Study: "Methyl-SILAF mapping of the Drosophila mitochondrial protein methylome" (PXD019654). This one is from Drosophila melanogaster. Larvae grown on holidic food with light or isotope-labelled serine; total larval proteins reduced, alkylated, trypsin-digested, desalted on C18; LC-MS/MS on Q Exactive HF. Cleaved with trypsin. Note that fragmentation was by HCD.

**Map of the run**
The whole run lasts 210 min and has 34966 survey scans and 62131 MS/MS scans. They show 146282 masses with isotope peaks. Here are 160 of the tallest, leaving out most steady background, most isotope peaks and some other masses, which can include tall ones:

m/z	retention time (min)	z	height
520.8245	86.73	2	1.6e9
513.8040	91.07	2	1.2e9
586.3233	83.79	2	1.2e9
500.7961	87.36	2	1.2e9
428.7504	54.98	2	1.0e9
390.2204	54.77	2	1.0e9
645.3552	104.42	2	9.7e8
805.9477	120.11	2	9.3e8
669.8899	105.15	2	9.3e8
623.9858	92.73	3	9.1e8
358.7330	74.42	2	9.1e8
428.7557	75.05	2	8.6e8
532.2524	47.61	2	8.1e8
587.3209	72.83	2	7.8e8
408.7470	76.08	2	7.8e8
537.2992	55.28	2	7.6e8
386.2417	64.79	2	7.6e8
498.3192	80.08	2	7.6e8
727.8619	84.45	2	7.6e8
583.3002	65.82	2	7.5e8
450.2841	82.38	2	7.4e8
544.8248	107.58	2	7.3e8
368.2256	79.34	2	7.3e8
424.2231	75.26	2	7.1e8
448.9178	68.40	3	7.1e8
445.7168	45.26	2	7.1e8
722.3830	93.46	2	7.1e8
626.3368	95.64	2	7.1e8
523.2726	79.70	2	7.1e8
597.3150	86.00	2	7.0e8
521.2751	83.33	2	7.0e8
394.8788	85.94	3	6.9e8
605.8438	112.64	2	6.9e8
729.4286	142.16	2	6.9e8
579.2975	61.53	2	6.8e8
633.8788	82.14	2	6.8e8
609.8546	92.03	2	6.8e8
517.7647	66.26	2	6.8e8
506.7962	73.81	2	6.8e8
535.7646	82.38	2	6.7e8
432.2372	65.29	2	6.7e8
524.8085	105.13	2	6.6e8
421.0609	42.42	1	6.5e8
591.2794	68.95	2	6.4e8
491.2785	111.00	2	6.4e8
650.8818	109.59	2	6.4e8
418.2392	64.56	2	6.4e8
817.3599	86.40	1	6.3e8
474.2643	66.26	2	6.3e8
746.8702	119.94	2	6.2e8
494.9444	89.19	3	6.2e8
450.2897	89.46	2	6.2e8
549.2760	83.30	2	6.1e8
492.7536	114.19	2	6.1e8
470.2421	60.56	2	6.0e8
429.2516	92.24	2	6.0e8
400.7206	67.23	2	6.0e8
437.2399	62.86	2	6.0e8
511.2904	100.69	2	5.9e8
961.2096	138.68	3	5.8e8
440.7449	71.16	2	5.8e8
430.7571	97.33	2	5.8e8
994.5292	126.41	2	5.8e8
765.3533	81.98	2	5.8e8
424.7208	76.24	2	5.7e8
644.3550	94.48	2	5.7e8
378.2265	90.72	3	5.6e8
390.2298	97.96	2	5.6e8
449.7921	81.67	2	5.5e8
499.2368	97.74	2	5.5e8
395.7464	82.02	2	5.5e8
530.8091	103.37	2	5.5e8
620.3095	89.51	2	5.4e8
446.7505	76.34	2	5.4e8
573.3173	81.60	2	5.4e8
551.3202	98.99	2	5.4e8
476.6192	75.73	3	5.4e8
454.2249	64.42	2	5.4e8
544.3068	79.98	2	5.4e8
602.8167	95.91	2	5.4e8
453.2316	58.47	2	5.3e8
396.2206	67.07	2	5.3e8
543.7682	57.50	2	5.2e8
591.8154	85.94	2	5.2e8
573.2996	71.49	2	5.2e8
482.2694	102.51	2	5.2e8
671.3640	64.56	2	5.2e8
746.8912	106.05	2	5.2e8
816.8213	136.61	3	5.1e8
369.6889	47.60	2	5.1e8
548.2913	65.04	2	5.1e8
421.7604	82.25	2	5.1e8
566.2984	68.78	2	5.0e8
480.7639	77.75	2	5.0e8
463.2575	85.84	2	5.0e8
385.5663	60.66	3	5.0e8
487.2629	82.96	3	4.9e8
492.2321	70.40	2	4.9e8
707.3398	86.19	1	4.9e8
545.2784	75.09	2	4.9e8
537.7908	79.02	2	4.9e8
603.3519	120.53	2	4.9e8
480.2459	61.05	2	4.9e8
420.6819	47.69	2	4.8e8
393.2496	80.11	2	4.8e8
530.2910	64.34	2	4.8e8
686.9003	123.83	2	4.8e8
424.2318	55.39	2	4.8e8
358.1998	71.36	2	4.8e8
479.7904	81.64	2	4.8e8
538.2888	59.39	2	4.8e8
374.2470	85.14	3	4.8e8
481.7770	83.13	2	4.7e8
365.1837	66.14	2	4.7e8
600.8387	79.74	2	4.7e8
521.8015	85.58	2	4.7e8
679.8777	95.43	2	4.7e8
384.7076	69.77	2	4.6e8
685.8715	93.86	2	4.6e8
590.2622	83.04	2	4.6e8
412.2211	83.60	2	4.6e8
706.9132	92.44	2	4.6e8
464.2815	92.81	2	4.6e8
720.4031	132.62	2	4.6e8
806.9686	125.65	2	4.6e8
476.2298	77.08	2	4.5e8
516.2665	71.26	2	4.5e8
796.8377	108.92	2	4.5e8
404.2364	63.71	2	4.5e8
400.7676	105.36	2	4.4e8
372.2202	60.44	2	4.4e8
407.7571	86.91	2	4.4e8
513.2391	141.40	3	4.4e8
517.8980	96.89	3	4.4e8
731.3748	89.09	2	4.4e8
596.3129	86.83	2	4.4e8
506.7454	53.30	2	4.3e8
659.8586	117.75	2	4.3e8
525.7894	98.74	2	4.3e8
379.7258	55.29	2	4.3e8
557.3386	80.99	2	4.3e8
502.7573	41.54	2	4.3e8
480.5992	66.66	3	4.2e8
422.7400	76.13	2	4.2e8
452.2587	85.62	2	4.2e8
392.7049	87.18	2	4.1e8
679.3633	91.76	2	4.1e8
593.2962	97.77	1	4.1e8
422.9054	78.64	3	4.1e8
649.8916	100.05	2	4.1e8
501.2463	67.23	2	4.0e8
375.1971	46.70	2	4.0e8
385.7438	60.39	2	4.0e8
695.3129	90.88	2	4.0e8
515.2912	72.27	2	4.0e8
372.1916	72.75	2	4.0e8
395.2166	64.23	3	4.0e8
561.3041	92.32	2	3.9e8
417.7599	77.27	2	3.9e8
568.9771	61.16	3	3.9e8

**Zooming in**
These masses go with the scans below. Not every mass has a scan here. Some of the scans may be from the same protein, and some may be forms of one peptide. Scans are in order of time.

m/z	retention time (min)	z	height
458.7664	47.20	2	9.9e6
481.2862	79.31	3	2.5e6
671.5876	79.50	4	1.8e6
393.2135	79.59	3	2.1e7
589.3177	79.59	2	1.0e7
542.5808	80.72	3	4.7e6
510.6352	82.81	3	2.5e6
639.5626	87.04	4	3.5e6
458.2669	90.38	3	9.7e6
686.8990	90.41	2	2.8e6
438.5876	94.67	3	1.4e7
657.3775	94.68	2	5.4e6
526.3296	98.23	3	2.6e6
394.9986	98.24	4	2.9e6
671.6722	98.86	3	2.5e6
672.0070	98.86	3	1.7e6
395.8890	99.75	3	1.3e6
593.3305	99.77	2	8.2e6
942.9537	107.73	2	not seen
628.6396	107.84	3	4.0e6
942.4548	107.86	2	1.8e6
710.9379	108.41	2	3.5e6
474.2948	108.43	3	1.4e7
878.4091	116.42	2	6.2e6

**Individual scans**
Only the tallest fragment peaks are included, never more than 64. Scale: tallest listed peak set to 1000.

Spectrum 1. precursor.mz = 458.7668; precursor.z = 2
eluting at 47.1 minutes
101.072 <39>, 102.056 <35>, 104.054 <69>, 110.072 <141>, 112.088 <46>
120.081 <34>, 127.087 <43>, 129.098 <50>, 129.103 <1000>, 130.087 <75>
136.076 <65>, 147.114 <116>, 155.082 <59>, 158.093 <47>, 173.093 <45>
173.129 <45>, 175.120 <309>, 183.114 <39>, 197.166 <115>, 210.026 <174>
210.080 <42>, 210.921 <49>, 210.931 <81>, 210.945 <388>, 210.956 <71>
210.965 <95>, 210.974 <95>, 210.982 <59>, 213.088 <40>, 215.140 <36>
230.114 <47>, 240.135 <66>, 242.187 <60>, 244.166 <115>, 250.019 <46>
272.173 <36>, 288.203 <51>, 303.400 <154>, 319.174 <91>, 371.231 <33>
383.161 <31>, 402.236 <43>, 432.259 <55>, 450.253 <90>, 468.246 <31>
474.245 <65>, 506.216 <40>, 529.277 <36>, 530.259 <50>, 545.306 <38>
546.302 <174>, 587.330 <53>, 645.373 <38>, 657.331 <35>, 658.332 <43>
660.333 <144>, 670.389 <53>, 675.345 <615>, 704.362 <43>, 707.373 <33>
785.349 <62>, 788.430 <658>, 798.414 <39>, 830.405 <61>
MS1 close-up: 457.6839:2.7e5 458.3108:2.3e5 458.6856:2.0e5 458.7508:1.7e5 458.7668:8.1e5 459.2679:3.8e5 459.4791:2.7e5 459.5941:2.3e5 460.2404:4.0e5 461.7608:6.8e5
ID: KLENLGSR, probability 0.99
Source protein: Small ribosomal subunit protein bS6m (mRpS6, Q9VZD5)
Peak assignments: [(175.12, "y_1"), (319.17, "y_3"), (432.26, "y_4"), (546.30, "y_5"), (675.35, "y_6"), (788.43, "y_7"), (242.19, "b_2"), (371.23, "b_3"), (158.09, "y_1-NH3"), (529.28, "y_5-NH3"), (657.33, "y_6-H2O"), (468.25, "b_4-NH3"), (450.25, "parent-NH3²⁺"), (102.06, "immonium E"), (112.09, "immonium R-NH3")]

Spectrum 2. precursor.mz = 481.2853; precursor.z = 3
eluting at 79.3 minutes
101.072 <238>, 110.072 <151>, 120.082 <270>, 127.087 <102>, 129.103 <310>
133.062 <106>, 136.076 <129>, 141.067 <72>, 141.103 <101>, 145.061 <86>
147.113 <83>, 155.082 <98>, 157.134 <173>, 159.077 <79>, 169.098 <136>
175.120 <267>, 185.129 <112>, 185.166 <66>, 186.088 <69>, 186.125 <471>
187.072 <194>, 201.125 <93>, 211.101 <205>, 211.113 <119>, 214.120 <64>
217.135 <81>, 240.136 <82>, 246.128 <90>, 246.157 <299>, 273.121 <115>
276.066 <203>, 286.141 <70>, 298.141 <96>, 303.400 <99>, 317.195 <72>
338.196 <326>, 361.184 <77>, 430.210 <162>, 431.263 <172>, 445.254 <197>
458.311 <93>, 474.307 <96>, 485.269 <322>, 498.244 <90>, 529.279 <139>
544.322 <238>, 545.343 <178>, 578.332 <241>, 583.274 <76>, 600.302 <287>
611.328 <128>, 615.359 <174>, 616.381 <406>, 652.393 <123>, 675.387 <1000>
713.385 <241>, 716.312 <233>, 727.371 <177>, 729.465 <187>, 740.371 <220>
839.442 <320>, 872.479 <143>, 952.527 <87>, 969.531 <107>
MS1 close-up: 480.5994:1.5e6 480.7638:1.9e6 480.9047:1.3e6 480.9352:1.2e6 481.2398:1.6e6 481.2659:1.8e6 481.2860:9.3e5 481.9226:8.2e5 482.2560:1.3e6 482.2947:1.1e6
ID: KDVQEIIAAAQKK, probability 0.90
Source protein: Small ribosomal subunit protein bS6m (mRpS6, Q9VZD5)
Peak assignments: [(147.11, "y_1"), (474.31, "y_4"), (545.34, "y_5"), (616.38, "y_6"), (729.47, "y_7"), (600.30, "b_5"), (713.39, "b_6"), (129.10, "y_1-H2O"), (583.27, "b_5-NH3"), (101.07, "immonium Q")]
Likely interfering peptide: NVDC[Carbamidomethyl]IVEIHDAR, charge 3, m/z 480.90; its peaks: y_1 175.12, b_2 214.12, y_2 246.16, y_3 361.18, y_4 498.24, y_5 611.33, y_6 740.37, y_7 839.44, y_8 952.53

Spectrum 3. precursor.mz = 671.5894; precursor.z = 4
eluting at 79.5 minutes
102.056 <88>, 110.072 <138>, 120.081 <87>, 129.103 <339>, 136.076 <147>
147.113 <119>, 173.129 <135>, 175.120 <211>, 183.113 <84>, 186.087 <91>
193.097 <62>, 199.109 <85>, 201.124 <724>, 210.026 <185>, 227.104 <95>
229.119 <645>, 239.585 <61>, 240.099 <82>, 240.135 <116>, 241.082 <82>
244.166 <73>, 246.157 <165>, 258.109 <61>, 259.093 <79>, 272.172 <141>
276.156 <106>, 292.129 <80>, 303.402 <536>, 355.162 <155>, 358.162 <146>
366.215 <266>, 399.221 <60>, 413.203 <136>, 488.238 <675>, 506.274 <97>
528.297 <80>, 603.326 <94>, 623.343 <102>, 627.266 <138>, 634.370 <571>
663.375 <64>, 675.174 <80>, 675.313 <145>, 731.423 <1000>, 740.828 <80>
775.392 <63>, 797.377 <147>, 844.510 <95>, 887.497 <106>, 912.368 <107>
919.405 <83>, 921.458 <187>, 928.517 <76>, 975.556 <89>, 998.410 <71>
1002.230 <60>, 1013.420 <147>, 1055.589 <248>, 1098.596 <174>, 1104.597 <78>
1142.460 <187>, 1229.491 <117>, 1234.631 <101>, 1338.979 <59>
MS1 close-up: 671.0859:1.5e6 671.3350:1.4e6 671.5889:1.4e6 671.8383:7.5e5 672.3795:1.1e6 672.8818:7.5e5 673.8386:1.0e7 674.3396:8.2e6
ID: VEEPEQKPC[Carbamidomethyl]TLHEEMLPPAYRK at M+2, probability 0.90
Source protein: Small ribosomal subunit protein bS6m (mRpS6, Q9VZD5)
Peak assignments: [(147.11, "y_1"), (634.37, "y_5"), (731.42, "y_6"), (366.22, "y_6²⁺"), (844.51, "y_7"), (975.56, "y_8"), (1104.60, "y_9"), (921.46, "y_15²⁺"), (775.39, "y_19³⁺"), (229.12, "b_2"), (358.16, "b_3"), (919.41, "b_15²⁺"), (129.10, "y_1-H2O"), (201.12, "a_2"), (355.16, "internal PEQ"), (102.06, "immonium E"), (110.07, "immonium H"), (136.08, "immonium Y")]

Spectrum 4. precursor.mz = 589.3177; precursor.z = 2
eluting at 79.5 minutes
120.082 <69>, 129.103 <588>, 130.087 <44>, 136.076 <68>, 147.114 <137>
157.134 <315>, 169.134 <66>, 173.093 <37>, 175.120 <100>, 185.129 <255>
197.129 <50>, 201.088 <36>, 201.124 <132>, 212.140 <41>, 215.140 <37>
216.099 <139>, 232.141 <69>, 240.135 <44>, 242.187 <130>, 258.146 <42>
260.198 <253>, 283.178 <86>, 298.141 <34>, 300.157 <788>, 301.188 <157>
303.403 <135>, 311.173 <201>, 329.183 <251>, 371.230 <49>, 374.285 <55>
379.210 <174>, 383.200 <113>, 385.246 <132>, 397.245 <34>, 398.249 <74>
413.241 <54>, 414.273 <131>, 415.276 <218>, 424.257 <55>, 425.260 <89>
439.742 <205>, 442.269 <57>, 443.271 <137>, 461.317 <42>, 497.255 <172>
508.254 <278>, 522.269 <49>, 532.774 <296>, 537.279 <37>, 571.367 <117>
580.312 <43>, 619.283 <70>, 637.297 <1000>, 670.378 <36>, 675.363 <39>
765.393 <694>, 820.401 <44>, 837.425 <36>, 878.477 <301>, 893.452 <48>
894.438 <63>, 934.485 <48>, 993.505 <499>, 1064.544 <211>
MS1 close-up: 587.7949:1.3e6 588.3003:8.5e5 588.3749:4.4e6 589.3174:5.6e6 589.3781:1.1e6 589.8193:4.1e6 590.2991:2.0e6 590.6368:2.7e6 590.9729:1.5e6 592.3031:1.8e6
ID: IADLKEEFGR, probability 0.99
Source protein: Small ribosomal subunit protein bS6m (mRpS6, Q9VZD5)
Peak assignments: [(175.12, "y_1"), (232.14, "y_2"), (379.21, "y_3"), (508.25, "y_4"), (637.30, "y_5"), (765.39, "y_6"), (383.20, "y_6²⁺"), (878.48, "y_7"), (439.74, "y_7²⁺"), (993.51, "y_8"), (497.26, "y_8²⁺"), (1064.54, "y_9"), (532.77, "y_9²⁺"), (185.13, "b_2"), (300.16, "b_3"), (413.24, "b_4"), (670.38, "b_6"), (619.28, "y_5-H2O"), (157.13, "a_2"), (385.25, "a_4"), (580.31, "parent-H2O²⁺"), (240.14, "internal KE-H2O"), (242.19, "internal LK"), (258.15, "internal KE"), (371.23, "internal LKE"), (120.08, "immonium F")]

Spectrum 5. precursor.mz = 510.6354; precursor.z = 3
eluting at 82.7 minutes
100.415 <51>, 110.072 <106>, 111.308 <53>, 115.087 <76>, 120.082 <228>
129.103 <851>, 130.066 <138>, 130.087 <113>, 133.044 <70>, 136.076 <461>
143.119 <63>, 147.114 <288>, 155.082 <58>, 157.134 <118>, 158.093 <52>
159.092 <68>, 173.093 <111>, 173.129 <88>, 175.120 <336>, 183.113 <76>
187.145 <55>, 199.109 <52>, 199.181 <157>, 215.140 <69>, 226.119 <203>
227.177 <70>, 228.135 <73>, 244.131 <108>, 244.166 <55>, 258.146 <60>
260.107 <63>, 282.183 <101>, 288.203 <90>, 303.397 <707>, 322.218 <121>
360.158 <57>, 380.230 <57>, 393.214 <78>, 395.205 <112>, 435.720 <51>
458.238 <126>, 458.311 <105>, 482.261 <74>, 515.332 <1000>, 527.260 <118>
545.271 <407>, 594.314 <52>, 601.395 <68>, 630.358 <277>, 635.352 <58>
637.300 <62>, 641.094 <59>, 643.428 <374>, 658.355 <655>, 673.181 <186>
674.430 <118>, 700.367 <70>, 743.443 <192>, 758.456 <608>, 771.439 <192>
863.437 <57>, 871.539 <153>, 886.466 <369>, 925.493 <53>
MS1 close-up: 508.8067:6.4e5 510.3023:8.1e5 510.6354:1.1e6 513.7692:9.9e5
ID: RTAESILDKGGIIR at M+1, probability 0.99
Source protein: Small ribosomal subunit protein bS6m (mRpS6, Q9VZD5)
Peak assignments: [(175.12, "y_1"), (288.20, "y_2"), (458.31, "y_4"), (515.33, "y_5"), (643.43, "y_6"), (322.22, "y_6²⁺"), (758.46, "y_7"), (871.54, "y_8"), (458.24, "b_4"), (545.27, "b_5"), (658.36, "b_6"), (771.44, "b_7"), (886.47, "b_8"), (158.09, "y_1-NH3"), (527.26, "b_5-H2O"), (630.36, "a_6"), (743.44, "a_7"), (155.08, "internal TA-H2O"), (173.09, "internal TA"), (199.18, "internal IL-CO"), (227.18, "internal IL"), (228.14, "internal GGI"), (244.13, "internal DK")]

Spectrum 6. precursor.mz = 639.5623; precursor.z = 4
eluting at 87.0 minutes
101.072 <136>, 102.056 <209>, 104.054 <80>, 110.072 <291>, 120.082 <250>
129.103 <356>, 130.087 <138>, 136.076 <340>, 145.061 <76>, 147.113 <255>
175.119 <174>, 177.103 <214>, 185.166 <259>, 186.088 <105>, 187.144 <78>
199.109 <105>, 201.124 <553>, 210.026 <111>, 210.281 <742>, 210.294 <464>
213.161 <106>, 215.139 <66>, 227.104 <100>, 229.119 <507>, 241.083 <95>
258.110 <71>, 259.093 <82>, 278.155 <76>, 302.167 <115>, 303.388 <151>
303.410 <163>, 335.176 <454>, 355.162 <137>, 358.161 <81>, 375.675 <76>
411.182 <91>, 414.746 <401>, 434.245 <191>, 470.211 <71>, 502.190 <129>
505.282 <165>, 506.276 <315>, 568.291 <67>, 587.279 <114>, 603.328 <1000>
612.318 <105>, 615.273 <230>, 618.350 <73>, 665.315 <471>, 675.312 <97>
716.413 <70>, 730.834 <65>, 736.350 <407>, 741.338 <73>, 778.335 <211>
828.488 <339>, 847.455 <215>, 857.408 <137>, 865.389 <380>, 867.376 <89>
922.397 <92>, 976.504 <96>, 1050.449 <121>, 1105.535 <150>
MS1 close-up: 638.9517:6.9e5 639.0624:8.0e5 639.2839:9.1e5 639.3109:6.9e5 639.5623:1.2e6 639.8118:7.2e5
ID: VEEPEQKPC[Carbamidomethyl]TLHEEMLPPAYR at M+2, probability 0.98
Source protein: Small ribosomal subunit protein bS6m (mRpS6, Q9VZD5)
Peak assignments: [(175.12, "y_1"), (506.28, "y_4"), (603.33, "y_5"), (302.17, "y_5²⁺"), (716.41, "y_6"), (847.46, "y_7"), (976.50, "y_8"), (1105.54, "y_9"), (857.41, "y_14²⁺"), (229.12, "b_2"), (358.16, "b_3"), (201.12, "a_2"), (355.16, "internal PEQ"), (101.07, "immonium Q"), (102.06, "immonium E"), (104.05, "immonium M"), (110.07, "immonium H"), (136.08, "immonium Y")]

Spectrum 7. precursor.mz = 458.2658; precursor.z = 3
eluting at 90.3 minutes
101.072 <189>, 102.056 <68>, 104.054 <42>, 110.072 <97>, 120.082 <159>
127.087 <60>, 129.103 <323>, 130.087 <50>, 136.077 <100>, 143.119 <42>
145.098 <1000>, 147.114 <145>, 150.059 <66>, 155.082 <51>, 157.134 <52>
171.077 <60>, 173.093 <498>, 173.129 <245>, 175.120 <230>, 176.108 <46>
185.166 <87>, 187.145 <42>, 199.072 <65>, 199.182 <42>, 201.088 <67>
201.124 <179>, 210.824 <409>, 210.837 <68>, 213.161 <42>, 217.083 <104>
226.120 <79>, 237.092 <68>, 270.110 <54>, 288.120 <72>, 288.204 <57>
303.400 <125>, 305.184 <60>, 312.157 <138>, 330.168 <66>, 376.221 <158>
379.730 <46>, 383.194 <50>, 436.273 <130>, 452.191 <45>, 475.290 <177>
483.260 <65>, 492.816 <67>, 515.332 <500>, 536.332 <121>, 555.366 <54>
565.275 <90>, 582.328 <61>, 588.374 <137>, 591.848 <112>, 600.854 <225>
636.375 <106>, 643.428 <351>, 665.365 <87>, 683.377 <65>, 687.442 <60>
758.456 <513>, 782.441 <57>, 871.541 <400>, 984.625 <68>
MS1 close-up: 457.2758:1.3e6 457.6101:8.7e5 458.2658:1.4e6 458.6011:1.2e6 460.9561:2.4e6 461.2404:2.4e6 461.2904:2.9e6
ID: TAESILDKGGIIR, probability 0.99
Source protein: Small ribosomal subunit protein bS6m (mRpS6, Q9VZD5)
Peak assignments: [(175.12, "y_1"), (288.20, "y_2"), (515.33, "y_5"), (643.43, "y_6"), (758.46, "y_7"), (379.73, "y_7²⁺"), (871.54, "y_8"), (436.27, "y_8²⁺"), (984.63, "y_9"), (492.82, "y_9²⁺"), (536.33, "y_10²⁺"), (600.85, "y_11²⁺"), (636.38, "y_12²⁺"), (173.09, "b_2"), (591.85, "y_11-H2O²⁺"), (155.08, "b_2-H2O"), (145.10, "a_2"), (173.13, "internal SI-CO"), (199.07, "internal ES-H2O"), (201.09, "internal AE"), (201.12, "internal SI"), (217.08, "internal ES"), (270.11, "internal AES-H2O"), (288.12, "internal AES"), (312.16, "internal ESI-H2O"), (330.17, "internal ESI"), (102.06, "immonium E")]

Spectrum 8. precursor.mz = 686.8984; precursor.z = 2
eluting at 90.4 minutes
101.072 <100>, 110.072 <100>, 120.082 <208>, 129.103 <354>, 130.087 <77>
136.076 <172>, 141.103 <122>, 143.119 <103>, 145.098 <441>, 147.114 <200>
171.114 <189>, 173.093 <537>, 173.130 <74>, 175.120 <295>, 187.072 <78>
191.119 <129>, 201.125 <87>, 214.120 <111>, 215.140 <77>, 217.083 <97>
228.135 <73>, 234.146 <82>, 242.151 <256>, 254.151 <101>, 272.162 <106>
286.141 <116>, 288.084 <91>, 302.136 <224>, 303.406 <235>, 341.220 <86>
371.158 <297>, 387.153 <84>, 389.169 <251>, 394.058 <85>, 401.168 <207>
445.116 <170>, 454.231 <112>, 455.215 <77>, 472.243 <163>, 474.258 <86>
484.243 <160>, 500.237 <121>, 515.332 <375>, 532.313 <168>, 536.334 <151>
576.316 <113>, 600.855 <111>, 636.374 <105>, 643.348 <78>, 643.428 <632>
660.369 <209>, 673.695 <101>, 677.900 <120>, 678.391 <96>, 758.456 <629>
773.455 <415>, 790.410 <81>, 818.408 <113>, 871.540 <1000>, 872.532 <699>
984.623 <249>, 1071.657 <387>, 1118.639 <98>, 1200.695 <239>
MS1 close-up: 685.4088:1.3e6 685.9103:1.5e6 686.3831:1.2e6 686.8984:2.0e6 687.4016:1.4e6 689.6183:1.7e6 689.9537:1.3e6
Same neutral mass as scan 7, at another charge and at about the same time. Shared peaks include that scan's y_5, y_6, y_7, y_8, y_9, y_10²⁺, y_11²⁺ and y_12²⁺.
ID: TAESILDKGGIIR, probability 0.99
Source protein: Small ribosomal subunit protein bS6m (mRpS6, Q9VZD5)
Peak assignments: [(175.12, "y_1"), (515.33, "y_5"), (643.43, "y_6"), (758.46, "y_7"), (871.54, "y_8"), (984.62, "y_9"), (1071.66, "y_10"), (536.33, "y_10²⁺"), (1200.70, "y_11"), (600.86, "y_11²⁺"), (636.37, "y_12²⁺"), (173.09, "b_2"), (302.14, "b_3"), (389.17, "b_4"), (371.16, "b_4-H2O"), (484.24, "b_5-H2O"), (145.10, "a_2"), (173.13, "internal SI-CO"), (201.13, "internal SI"), (217.08, "internal ES"), (228.14, "internal GGI"), (341.22, "internal GGII")]
Likely interfering peptide: LGDDVVIQANLSK, charge 2, m/z 686.38; its peaks: y_1 147.11, b_2 171.11, y_2 234.15, b_3 286.14, b_4 401.17, b_5 500.24, y_5 532.31, y_6 660.37, y_7 773.46

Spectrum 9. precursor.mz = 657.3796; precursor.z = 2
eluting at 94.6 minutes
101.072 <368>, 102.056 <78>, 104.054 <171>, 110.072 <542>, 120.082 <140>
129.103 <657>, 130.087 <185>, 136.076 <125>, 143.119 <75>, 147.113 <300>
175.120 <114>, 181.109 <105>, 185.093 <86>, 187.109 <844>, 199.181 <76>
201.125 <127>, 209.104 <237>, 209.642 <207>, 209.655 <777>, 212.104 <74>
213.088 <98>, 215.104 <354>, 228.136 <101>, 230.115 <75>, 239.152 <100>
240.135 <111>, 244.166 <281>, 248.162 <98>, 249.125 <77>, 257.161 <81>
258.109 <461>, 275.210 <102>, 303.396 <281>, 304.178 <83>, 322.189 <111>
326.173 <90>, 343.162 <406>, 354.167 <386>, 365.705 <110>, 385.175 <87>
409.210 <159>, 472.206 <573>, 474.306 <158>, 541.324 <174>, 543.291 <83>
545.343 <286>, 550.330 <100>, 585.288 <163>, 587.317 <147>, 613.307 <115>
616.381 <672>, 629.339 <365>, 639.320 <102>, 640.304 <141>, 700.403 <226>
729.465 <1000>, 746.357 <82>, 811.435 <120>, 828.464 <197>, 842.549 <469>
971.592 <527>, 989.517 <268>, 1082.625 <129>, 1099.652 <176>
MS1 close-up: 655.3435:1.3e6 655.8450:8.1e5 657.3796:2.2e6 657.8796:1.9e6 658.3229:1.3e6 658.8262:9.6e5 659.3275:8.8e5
Relative to scan 2, the neutral mass is about 128.09 Da lighter. Shared peaks include scan 2's y_1, y_4, y_5, y_6 and y_7. Shifted by that mass: scan 2's b_5 to 472.21 (b_4 here), b_6 to 585.29 (b_5 here).
ID: DVQEIIAAAQKK, probability 0.99
Source protein: Small ribosomal subunit protein bS6m (mRpS6, Q9VZD5)
Peak assignments: [(147.11, "y_1"), (275.21, "y_2"), (474.31, "y_4"), (545.34, "y_5"), (616.38, "y_6"), (729.47, "y_7"), (842.55, "y_8"), (971.59, "y_9"), (1099.65, "y_10"), (550.33, "y_10²⁺"), (215.10, "b_2"), (343.16, "b_3"), (472.21, "b_4"), (585.29, "b_5"), (129.10, "y_1-H2O"), (130.09, "y_1-NH3"), (1082.63, "y_10-NH3"), (541.32, "y_10-H2O²⁺"), (187.11, "a_2"), (228.14, "internal VQ"), (230.12, "internal QE-CO"), (257.16, "internal QK"), (258.11, "internal QE"), (101.07, "immonium Q"), (102.06, "immonium E")]

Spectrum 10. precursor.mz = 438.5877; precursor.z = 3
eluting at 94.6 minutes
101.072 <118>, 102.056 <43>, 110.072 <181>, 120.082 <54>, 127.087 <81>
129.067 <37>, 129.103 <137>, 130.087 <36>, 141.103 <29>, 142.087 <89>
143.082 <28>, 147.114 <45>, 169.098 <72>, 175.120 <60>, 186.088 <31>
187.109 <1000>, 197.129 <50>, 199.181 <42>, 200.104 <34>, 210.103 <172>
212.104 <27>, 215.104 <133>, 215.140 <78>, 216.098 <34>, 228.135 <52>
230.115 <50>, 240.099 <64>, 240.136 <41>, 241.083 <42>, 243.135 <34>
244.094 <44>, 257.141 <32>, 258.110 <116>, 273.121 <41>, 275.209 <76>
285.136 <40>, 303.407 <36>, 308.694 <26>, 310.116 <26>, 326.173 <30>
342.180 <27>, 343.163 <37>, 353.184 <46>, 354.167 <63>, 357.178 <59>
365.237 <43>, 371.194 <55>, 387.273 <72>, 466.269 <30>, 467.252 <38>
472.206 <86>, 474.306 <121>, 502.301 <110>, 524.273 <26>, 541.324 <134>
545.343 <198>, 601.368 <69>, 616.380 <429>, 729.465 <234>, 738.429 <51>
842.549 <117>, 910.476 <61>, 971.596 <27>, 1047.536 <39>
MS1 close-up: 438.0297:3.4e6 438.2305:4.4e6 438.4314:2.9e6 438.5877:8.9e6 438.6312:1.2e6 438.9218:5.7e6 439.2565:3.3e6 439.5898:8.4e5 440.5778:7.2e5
Same neutral mass as scan 9, in a different charge state and at about the same time. Shared peaks include scan 9's y_1, y_2, y_4, y_5, y_6, y_7, y_8 and y_9.
ID: DVQEIIAAAQKK, probability 0.99
Source protein: Small ribosomal subunit protein bS6m (mRpS6, Q9VZD5)
Peak assignments: [(147.11, "y_1"), (275.21, "y_2"), (474.31, "y_4"), (545.34, "y_5"), (616.38, "y_6"), (308.69, "y_6²⁺"), (729.47, "y_7"), (365.24, "y_7²⁺"), (842.55, "y_8"), (971.60, "y_9"), (215.10, "b_2"), (343.16, "b_3"), (472.21, "b_4"), (129.10, "y_1-H2O"), (130.09, "y_1-NH3"), (541.32, "y_10-H2O²⁺"), (187.11, "a_2"), (143.08, "internal AA"), (200.10, "internal AQ"), (215.14, "internal EI-CO"), (228.14, "internal VQ"), (230.12, "internal QE-CO"), (240.10, "internal QE-H2O"), (243.14, "internal EI"), (258.11, "internal QE"), (342.18, "internal AAAQ"), (353.18, "internal QEI-H2O"), (357.18, "internal VQE"), (371.19, "internal QEI"), (101.07, "immonium Q"), (102.06, "immonium E")]

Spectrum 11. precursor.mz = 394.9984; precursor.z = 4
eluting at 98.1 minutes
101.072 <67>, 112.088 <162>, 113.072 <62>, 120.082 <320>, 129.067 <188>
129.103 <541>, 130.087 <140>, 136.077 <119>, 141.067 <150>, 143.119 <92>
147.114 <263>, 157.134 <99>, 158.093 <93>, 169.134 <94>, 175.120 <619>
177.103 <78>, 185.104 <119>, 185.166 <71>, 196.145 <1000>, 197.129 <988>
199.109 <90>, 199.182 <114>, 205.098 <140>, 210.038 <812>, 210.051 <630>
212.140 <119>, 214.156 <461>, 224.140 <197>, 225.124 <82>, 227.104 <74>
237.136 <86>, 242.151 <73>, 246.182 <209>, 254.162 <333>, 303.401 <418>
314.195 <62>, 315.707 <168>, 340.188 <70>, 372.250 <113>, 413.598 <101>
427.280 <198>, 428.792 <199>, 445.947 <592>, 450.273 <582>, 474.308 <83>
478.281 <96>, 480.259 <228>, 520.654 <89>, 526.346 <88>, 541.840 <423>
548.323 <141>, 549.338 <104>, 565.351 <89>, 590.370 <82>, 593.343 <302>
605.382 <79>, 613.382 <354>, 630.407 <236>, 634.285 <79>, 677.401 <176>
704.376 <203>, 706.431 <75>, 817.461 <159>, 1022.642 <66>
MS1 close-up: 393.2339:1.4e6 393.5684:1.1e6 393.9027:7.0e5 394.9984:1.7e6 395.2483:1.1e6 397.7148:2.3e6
ID: QLPRPELISVIRR, probability 0.99
Source protein: Small ribosomal subunit protein bS6m (mRpS6, Q9VZD5)
Peak assignments: [(175.12, "y_1"), (630.41, "y_5"), (315.71, "y_5²⁺"), (372.25, "y_6²⁺"), (428.79, "y_7²⁺"), (541.84, "y_9²⁺"), (413.60, "y_10³⁺"), (445.95, "y_11³⁺"), (242.15, "b_2"), (158.09, "y_1-NH3"), (314.20, "y_2-NH3"), (427.28, "y_3-NH3"), (526.35, "y_4-NH3"), (613.38, "y_5-NH3"), (224.14, "b_2-H2O"), (225.12, "b_2-NH3"), (478.28, "b_4-NH3"), (704.38, "b_6-NH3"), (817.46, "b_7-NH3"), (101.07, "a_1"), (214.16, "a_2"), (340.19, "internal PEL"), (480.26, "internal PRPE"), (593.34, "internal PRPEL"), (706.43, "internal PRPELI"), (112.09, "immonium R-NH3")]

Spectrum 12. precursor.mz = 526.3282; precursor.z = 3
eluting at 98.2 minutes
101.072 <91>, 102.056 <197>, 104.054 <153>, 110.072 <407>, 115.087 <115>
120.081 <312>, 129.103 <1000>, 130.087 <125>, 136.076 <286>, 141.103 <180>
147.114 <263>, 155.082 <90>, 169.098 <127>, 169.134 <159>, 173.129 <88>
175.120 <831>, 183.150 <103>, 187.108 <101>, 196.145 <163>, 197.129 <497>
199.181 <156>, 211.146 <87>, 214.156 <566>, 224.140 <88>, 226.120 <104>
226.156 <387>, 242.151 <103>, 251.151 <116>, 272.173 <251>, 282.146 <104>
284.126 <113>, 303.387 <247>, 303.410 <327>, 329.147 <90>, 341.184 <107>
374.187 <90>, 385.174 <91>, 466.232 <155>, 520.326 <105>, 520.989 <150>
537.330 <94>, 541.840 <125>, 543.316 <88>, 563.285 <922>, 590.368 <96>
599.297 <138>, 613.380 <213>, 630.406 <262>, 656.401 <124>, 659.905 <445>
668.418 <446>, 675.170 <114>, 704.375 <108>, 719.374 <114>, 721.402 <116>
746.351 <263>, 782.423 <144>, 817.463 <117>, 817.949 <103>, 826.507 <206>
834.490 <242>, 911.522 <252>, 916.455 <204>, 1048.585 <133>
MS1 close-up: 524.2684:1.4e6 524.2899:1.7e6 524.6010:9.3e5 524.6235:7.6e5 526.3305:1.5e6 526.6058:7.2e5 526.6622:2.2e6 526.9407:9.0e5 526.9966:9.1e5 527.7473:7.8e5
Same neutral mass as scan 11, at another charge and at about the same time. Shared peaks include that scan's b_2, y_1, y_5 and y_9²⁺.
ID: QLPRPELISVIRR, probability 0.99
Source protein: Small ribosomal subunit protein bS6m (mRpS6, Q9VZD5)
Peak assignments: [(175.12, "y_1"), (630.41, "y_5"), (541.84, "y_9²⁺"), (668.42, "y_11²⁺"), (242.15, "b_2"), (721.40, "b_6"), (834.49, "b_7"), (613.38, "y_5-NH3"), (659.91, "y_11-NH3²⁺"), (224.14, "b_2-H2O"), (704.38, "b_6-NH3"), (817.46, "b_7-NH3"), (101.07, "a_1"), (214.16, "a_2"), (520.33, "parent-H2O³⁺"), (102.06, "immonium E")]
Likely interfering peptide: KWSNTELGVPKDGF, charge 3, m/z 526.61; its peaks: y_4 466.23, y_5 563.29, y_7 719.37, b_6 746.35, b_8 916.46

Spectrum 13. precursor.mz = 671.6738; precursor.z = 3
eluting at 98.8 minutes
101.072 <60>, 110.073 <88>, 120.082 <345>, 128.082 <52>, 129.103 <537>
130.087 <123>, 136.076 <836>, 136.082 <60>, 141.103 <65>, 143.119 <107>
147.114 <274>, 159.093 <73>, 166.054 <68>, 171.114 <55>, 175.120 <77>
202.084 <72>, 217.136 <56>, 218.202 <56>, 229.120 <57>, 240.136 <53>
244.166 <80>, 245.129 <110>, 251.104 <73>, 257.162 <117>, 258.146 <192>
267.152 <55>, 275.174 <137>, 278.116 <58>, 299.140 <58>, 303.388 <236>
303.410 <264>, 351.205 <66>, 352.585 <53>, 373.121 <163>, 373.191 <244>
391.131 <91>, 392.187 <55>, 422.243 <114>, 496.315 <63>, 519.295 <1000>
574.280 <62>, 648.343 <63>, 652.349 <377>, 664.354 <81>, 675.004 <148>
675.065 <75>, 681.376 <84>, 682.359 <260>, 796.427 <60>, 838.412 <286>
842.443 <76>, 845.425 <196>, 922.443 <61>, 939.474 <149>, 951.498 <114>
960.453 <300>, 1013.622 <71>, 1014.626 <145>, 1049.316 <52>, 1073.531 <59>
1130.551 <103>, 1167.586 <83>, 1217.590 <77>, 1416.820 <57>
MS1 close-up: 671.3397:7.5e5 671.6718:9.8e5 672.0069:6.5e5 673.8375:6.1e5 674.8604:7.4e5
ID: KKFNYNSGLDYYPFQK at M+1, probability 0.99
Source protein: Small ribosomal subunit protein bS6m (mRpS6, Q9VZD5)
Peak assignments: [(147.11, "y_1"), (275.17, "y_2"), (422.24, "y_3"), (519.30, "y_4"), (682.36, "y_5"), (845.43, "y_6"), (960.45, "y_7"), (1073.53, "y_8"), (1130.55, "y_9"), (1217.59, "y_10"), (129.10, "b_2²⁺"), (681.38, "b_5"), (939.47, "b_8"), (1167.59, "b_10"), (130.09, "y_1-NH3"), (257.16, "y_2-H2O"), (258.15, "y_2-NH3"), (664.35, "b_5-NH3"), (922.44, "b_8-NH3"), (143.12, "internal GL-CO"), (171.11, "internal GL"), (202.08, "internal NS"), (217.14, "internal PF-CO"), (229.12, "internal LD"), (245.13, "internal PF"), (278.12, "internal NY"), (373.19, "internal PFQ"), (392.19, "internal LDY"), (101.07, "immonium Q"), (120.08, "immonium F"), (136.08, "immonium Y")]

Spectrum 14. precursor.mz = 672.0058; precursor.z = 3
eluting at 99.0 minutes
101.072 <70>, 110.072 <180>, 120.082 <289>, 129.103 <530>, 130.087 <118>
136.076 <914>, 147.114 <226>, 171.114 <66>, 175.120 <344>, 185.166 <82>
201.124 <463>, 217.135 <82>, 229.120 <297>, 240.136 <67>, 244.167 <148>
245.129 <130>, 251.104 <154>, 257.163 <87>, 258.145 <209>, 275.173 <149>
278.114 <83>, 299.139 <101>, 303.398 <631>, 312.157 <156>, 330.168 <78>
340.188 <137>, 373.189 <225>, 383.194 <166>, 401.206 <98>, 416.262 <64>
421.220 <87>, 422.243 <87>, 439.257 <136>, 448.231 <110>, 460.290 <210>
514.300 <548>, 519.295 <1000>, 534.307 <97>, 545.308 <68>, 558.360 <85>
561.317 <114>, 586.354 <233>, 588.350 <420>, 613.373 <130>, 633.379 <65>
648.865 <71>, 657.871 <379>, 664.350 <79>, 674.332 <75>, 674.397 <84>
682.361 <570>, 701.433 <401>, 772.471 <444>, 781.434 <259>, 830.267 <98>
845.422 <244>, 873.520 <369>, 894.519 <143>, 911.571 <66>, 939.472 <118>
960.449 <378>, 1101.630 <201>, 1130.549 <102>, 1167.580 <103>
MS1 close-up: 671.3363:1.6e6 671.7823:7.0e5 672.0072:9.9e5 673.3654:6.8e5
ID: KKFNYNSGLDYYPFQK at M+2, probability 0.99
Source protein: Small ribosomal subunit protein bS6m (mRpS6, Q9VZD5)
Peak assignments: [(147.11, "y_1"), (275.17, "y_2"), (422.24, "y_3"), (519.30, "y_4"), (682.36, "y_5"), (845.42, "y_6"), (960.45, "y_7"), (1130.55, "y_9"), (129.10, "b_2²⁺"), (939.47, "b_8"), (1167.58, "b_10"), (130.09, "y_1-NH3"), (257.16, "y_2-H2O"), (258.15, "y_2-NH3"), (664.35, "b_5-NH3"), (373.19, "internal PFQ"), (101.07, "immonium Q"), (120.08, "immonium F"), (136.08, "immonium Y")]

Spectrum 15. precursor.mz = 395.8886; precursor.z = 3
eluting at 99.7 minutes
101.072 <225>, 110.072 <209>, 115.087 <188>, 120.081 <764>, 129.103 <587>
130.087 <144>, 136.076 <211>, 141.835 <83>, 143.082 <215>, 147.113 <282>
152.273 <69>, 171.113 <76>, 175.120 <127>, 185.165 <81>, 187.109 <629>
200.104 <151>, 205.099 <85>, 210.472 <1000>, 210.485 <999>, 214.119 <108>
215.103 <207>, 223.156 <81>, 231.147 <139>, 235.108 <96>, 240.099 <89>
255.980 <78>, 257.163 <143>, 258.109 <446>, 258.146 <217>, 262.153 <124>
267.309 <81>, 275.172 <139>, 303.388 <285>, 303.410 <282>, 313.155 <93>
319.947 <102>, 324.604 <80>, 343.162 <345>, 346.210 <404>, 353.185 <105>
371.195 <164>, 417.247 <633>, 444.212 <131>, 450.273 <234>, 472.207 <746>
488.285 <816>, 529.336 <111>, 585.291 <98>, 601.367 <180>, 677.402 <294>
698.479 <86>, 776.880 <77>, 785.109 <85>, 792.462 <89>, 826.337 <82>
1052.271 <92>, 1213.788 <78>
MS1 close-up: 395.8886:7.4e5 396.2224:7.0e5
Against scan 10, this peptide measures about 128.10 Da lighter. The peaks in common include that scan's b_2, b_3, b_4 and y_1. Moved by the same mass: scan 10's y_4 to 346.21 (y_3 here), y_5 to 417.25 (y_4 here), y_6 to 488.29 (y_5 here), y_7 to 601.37 (y_6 here).
ID: DVQEIIAAAQK, probability 0.99
Source protein: Small ribosomal subunit protein bS6m (mRpS6, Q9VZD5)
Peak assignments: [(147.11, "y_1"), (275.17, "y_2"), (346.21, "y_3"), (417.25, "y_4"), (488.29, "y_5"), (601.37, "y_6"), (215.10, "b_2"), (343.16, "b_3"), (472.21, "b_4"), (585.29, "b_5"), (129.10, "y_1-H2O"), (130.09, "y_1-NH3"), (257.16, "y_2-H2O"), (258.15, "y_2-NH3"), (187.11, "a_2"), (444.21, "a_4"), (214.12, "internal AAA"), (353.19, "internal QEI-H2O"), (371.20, "internal QEI"), (101.07, "immonium Q")]

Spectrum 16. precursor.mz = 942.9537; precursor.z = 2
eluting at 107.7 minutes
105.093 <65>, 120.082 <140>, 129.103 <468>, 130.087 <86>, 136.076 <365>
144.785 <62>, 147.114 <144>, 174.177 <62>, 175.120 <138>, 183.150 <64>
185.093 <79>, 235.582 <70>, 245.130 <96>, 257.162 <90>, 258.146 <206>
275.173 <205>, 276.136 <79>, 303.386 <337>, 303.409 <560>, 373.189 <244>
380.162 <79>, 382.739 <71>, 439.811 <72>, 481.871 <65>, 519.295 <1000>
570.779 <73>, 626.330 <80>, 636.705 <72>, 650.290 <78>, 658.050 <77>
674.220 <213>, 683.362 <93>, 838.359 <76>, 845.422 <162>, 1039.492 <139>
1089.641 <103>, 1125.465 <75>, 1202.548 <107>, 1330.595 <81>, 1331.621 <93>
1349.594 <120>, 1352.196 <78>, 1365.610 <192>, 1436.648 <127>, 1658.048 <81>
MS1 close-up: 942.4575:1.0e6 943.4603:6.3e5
ID: KFNYNSGLDYYPFQK at M+1, probability 0.90
Source protein: Small ribosomal subunit protein bS6m (mRpS6, Q9VZD5)
Peak assignments: [(147.11, "y_1"), (275.17, "y_2"), (519.30, "y_4"), (845.42, "y_6"), (1331.62, "y_11"), (1039.49, "b_9"), (1202.55, "b_10"), (1365.61, "b_11"), (129.10, "y_1-H2O"), (130.09, "y_1-NH3"), (257.16, "y_2-H2O"), (258.15, "y_2-NH3"), (373.19, "b_3-NH3"), (650.29, "b_5-NH3"), (245.13, "internal PF"), (276.14, "internal FQ"), (120.08, "immonium F"), (136.08, "immonium Y")]

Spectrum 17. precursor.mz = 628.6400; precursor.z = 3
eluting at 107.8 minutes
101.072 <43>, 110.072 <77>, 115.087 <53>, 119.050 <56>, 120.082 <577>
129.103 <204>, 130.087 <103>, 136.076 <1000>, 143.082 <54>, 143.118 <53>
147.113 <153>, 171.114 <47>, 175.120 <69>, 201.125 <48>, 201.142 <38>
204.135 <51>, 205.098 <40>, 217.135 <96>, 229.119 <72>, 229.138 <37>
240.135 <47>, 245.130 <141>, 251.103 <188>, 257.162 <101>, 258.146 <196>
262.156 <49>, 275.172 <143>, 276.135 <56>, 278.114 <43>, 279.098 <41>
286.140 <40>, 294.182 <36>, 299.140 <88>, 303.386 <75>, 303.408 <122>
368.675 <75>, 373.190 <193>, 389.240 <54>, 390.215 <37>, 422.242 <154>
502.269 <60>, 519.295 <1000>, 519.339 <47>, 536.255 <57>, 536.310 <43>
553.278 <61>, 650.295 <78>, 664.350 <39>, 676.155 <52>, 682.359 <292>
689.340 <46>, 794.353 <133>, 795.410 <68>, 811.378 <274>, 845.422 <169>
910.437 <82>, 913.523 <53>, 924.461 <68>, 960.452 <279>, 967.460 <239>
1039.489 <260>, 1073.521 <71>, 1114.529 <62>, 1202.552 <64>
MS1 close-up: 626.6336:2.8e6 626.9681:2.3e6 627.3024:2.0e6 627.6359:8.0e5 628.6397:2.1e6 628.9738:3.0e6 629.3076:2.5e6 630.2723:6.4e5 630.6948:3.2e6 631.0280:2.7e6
ID: KFNYNSGLDYYPFQK, probability 0.99
Source protein: Small ribosomal subunit protein bS6m (mRpS6, Q9VZD5)
Peak assignments: [(147.11, "y_1"), (275.17, "y_2"), (422.24, "y_3"), (519.30, "y_4"), (682.36, "y_5"), (845.42, "y_6"), (960.45, "y_7"), (390.22, "b_3"), (553.28, "b_4"), (811.38, "b_7"), (924.46, "b_8"), (1039.49, "b_9"), (1202.55, "b_10"), (129.10, "y_1-H2O"), (130.09, "y_1-NH3"), (257.16, "y_2-H2O"), (258.15, "y_2-NH3"), (502.27, "y_4-NH3"), (373.19, "b_3-NH3"), (536.26, "b_4-NH3"), (650.30, "b_5-NH3"), (368.68, "b_6-H2O²⁺"), (794.35, "b_7-NH3"), (143.12, "internal GL-CO"), (171.11, "internal GL"), (201.13, "internal LD-CO"), (217.14, "internal PF-CO"), (229.12, "internal LD"), (245.13, "internal PF"), (251.10, "internal DY-CO"), (276.14, "internal FQ"), (278.11, "internal NY"), (279.10, "internal DY"), (286.14, "internal GLD"), (101.07, "immonium Q"), (120.08, "immonium F"), (136.08, "immonium Y")]

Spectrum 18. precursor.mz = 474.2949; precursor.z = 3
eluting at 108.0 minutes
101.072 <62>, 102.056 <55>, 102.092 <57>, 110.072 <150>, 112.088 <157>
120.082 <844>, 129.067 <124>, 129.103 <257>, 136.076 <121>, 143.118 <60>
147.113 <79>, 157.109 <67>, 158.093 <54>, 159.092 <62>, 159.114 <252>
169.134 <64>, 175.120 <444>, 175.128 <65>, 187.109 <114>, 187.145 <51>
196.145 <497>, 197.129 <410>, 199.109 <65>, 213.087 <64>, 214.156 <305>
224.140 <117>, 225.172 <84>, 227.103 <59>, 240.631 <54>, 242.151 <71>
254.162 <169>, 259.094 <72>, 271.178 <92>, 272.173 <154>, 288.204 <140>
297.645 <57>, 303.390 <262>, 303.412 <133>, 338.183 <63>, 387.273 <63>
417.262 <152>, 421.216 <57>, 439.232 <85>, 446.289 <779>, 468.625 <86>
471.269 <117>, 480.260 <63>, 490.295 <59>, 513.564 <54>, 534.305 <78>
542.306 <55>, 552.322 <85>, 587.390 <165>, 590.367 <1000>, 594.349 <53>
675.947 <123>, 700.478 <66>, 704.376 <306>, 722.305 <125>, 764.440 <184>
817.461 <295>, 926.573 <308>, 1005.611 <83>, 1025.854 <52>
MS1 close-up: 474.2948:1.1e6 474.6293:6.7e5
Compared with scan 12, the neutral mass is about 156.10 Da lighter. Recurring here: scan 12's b_2 and y_1. Shifted by that mass, divided by the ion's charge: scan 12's y_11²⁺ to 590.37 (y_10²⁺ here).
ID: QLPRPELISVIR, probability 0.99
Source protein: Small ribosomal subunit protein bS6m (mRpS6, Q9VZD5)
Peak assignments: [(175.12, "y_1"), (288.20, "y_2"), (387.27, "y_3"), (587.39, "y_5"), (700.48, "y_6"), (926.57, "y_8"), (590.37, "y_10²⁺"), (242.15, "b_2"), (157.11, "y_1-H2O"), (158.09, "y_1-NH3"), (271.18, "y_2-NH3"), (224.14, "b_2-H2O"), (704.38, "b_6-NH3"), (817.46, "b_7-NH3"), (101.07, "a_1"), (214.16, "a_2"), (480.26, "internal PRPE"), (102.06, "immonium E"), (112.09, "immonium R-NH3")]

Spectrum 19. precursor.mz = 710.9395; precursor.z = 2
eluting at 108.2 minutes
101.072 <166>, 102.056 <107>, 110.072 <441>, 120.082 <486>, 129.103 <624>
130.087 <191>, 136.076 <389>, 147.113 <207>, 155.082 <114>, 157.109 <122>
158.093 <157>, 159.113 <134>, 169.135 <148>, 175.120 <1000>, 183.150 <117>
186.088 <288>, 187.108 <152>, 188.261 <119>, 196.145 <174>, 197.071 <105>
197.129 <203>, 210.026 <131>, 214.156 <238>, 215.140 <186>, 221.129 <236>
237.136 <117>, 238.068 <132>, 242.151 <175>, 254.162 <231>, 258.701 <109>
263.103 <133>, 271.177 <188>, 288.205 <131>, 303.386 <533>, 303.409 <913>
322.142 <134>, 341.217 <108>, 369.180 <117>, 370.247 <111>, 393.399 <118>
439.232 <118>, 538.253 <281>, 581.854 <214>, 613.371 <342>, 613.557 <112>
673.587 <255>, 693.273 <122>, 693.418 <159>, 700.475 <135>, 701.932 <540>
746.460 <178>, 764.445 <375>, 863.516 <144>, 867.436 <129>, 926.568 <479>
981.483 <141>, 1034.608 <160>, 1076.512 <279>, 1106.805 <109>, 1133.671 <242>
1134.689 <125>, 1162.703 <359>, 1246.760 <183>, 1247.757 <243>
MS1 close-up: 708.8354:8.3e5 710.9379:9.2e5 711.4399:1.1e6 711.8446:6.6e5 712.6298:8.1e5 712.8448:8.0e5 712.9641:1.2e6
Same neutral mass as scan 18, in a different charge state and at about the same time. Recurring here: that scan's b_2, y_1, y_2, y_6 and y_8.
ID: QLPRPELISVIR, probability 0.99
Source protein: Small ribosomal subunit protein bS6m (mRpS6, Q9VZD5)
Peak assignments: [(175.12, "y_1"), (288.21, "y_2"), (700.48, "y_6"), (926.57, "y_8"), (242.15, "b_2"), (1034.61, "b_9"), (1133.67, "b_10"), (1246.76, "b_11"), (157.11, "y_1-H2O"), (158.09, "y_1-NH3"), (271.18, "y_2-NH3"), (370.25, "y_3-NH3"), (1162.70, "y_10-NH3"), (581.85, "y_10-NH3²⁺"), (101.07, "a_1"), (214.16, "a_2"), (701.93, "parent-H2O²⁺"), (102.06, "immonium E"), (1247.76, "b_11 13C")]

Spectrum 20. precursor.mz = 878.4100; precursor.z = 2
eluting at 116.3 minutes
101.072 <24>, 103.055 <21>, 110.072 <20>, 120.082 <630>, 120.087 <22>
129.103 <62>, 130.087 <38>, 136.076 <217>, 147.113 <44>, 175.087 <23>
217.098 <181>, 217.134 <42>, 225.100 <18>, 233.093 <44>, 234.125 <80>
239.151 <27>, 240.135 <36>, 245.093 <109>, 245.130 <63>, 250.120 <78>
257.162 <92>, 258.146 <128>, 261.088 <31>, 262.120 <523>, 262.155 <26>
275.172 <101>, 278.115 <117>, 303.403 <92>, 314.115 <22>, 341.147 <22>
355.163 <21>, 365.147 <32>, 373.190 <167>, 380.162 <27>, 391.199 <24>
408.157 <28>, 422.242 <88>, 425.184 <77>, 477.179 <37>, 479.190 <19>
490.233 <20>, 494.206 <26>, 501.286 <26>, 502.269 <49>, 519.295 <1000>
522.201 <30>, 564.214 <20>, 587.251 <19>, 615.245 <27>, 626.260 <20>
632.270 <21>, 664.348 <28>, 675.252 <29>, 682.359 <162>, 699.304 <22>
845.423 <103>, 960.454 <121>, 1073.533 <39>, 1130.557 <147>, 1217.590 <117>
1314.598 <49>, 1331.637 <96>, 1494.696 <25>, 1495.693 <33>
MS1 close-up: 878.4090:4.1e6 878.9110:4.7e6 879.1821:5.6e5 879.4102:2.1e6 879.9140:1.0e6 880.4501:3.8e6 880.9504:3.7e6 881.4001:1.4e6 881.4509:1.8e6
Relative to scan 17, this peptide measures about 128.09 Da lighter. Shared peaks include scan 17's y_1, y_2, y_3, y_4, y_5, y_6 and y_7. Moved by the same mass: that scan's b_3 to 262.12 (b_2 here), b_4 to 425.18 (b_3 here).
ID: FNYNSGLDYYPFQK, probability 0.99
Source protein: Small ribosomal subunit protein bS6m (mRpS6, Q9VZD5)
Peak assignments: [(147.11, "y_1"), (275.17, "y_2"), (422.24, "y_3"), (519.30, "y_4"), (682.36, "y_5"), (845.42, "y_6"), (960.45, "y_7"), (1073.53, "y_8"), (1130.56, "y_9"), (1217.59, "y_10"), (1331.64, "y_11"), (1494.70, "y_12"), (262.12, "b_2"), (425.18, "b_3"), (626.26, "b_5"), (129.10, "y_1-H2O"), (130.09, "y_1-NH3"), (257.16, "y_2-H2O"), (258.15, "y_2-NH3"), (501.29, "y_4-H2O"), (502.27, "y_4-NH3"), (1314.60, "y_11-NH3"), (245.09, "b_2-NH3"), (408.16, "b_3-NH3"), (522.20, "b_4-NH3"), (234.13, "a_2"), (217.13, "internal PF-CO"), (245.13, "internal PF"), (250.12, "internal NY-CO"), (278.12, "internal NY"), (365.15, "internal YNS"), (373.19, "internal PFQ"), (479.19, "internal NYNS"), (101.07, "immonium Q"), (120.08, "immonium F"), (136.08, "immonium Y"), (1495.69, "y_12 13C")]

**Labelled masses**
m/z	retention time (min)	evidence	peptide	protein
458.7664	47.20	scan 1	KLENLGSR	mRpS6
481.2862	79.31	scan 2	KDVQEIIAAAQKK	mRpS6
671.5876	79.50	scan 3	VEEPEQKPC[Carbamidomethyl]TLHEEMLPPAYRK at M+2	mRpS6
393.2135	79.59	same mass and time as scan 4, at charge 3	IADLKEEFGR	mRpS6
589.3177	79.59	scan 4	IADLKEEFGR	mRpS6
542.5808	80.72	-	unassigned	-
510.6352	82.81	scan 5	RTAESILDKGGIIR at M+1	mRpS6
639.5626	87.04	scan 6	VEEPEQKPC[Carbamidomethyl]TLHEEMLPPAYR at M+2	mRpS6
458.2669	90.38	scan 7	TAESILDKGGIIR	mRpS6
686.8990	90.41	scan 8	TAESILDKGGIIR	mRpS6
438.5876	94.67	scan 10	DVQEIIAAAQKK	mRpS6
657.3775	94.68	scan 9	DVQEIIAAAQKK	mRpS6
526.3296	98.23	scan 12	QLPRPELISVIRR	mRpS6
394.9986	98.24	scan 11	QLPRPELISVIRR	mRpS6
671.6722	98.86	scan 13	KKFNYNSGLDYYPFQK at M+1	mRpS6
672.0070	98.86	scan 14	KKFNYNSGLDYYPFQK at M+2	mRpS6
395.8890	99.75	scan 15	DVQEIIAAAQK	mRpS6
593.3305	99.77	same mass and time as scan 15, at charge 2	DVQEIIAAAQK	mRpS6
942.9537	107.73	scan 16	KFNYNSGLDYYPFQK at M+1	mRpS6
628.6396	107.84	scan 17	KFNYNSGLDYYPFQK	mRpS6
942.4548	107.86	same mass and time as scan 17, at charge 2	KFNYNSGLDYYPFQK	mRpS6
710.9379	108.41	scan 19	QLPRPELISVIR	mRpS6
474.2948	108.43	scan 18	QLPRPELISVIR	mRpS6
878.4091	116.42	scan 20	FNYNSGLDYYPFQK	mRpS6

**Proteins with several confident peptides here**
- Scans 1, 2, 3, 4, 5, 6, 7, 8, 9, 10, 11, 12, 13, 14, 15, 16, 17, 18, 19 and 20: 14 peptides of Small ribosomal subunit protein bS6m (mRpS6, Q9VZD5). These scans cover residues 12-45, 75-84, 96-129 and 132-147 of its 147 residues.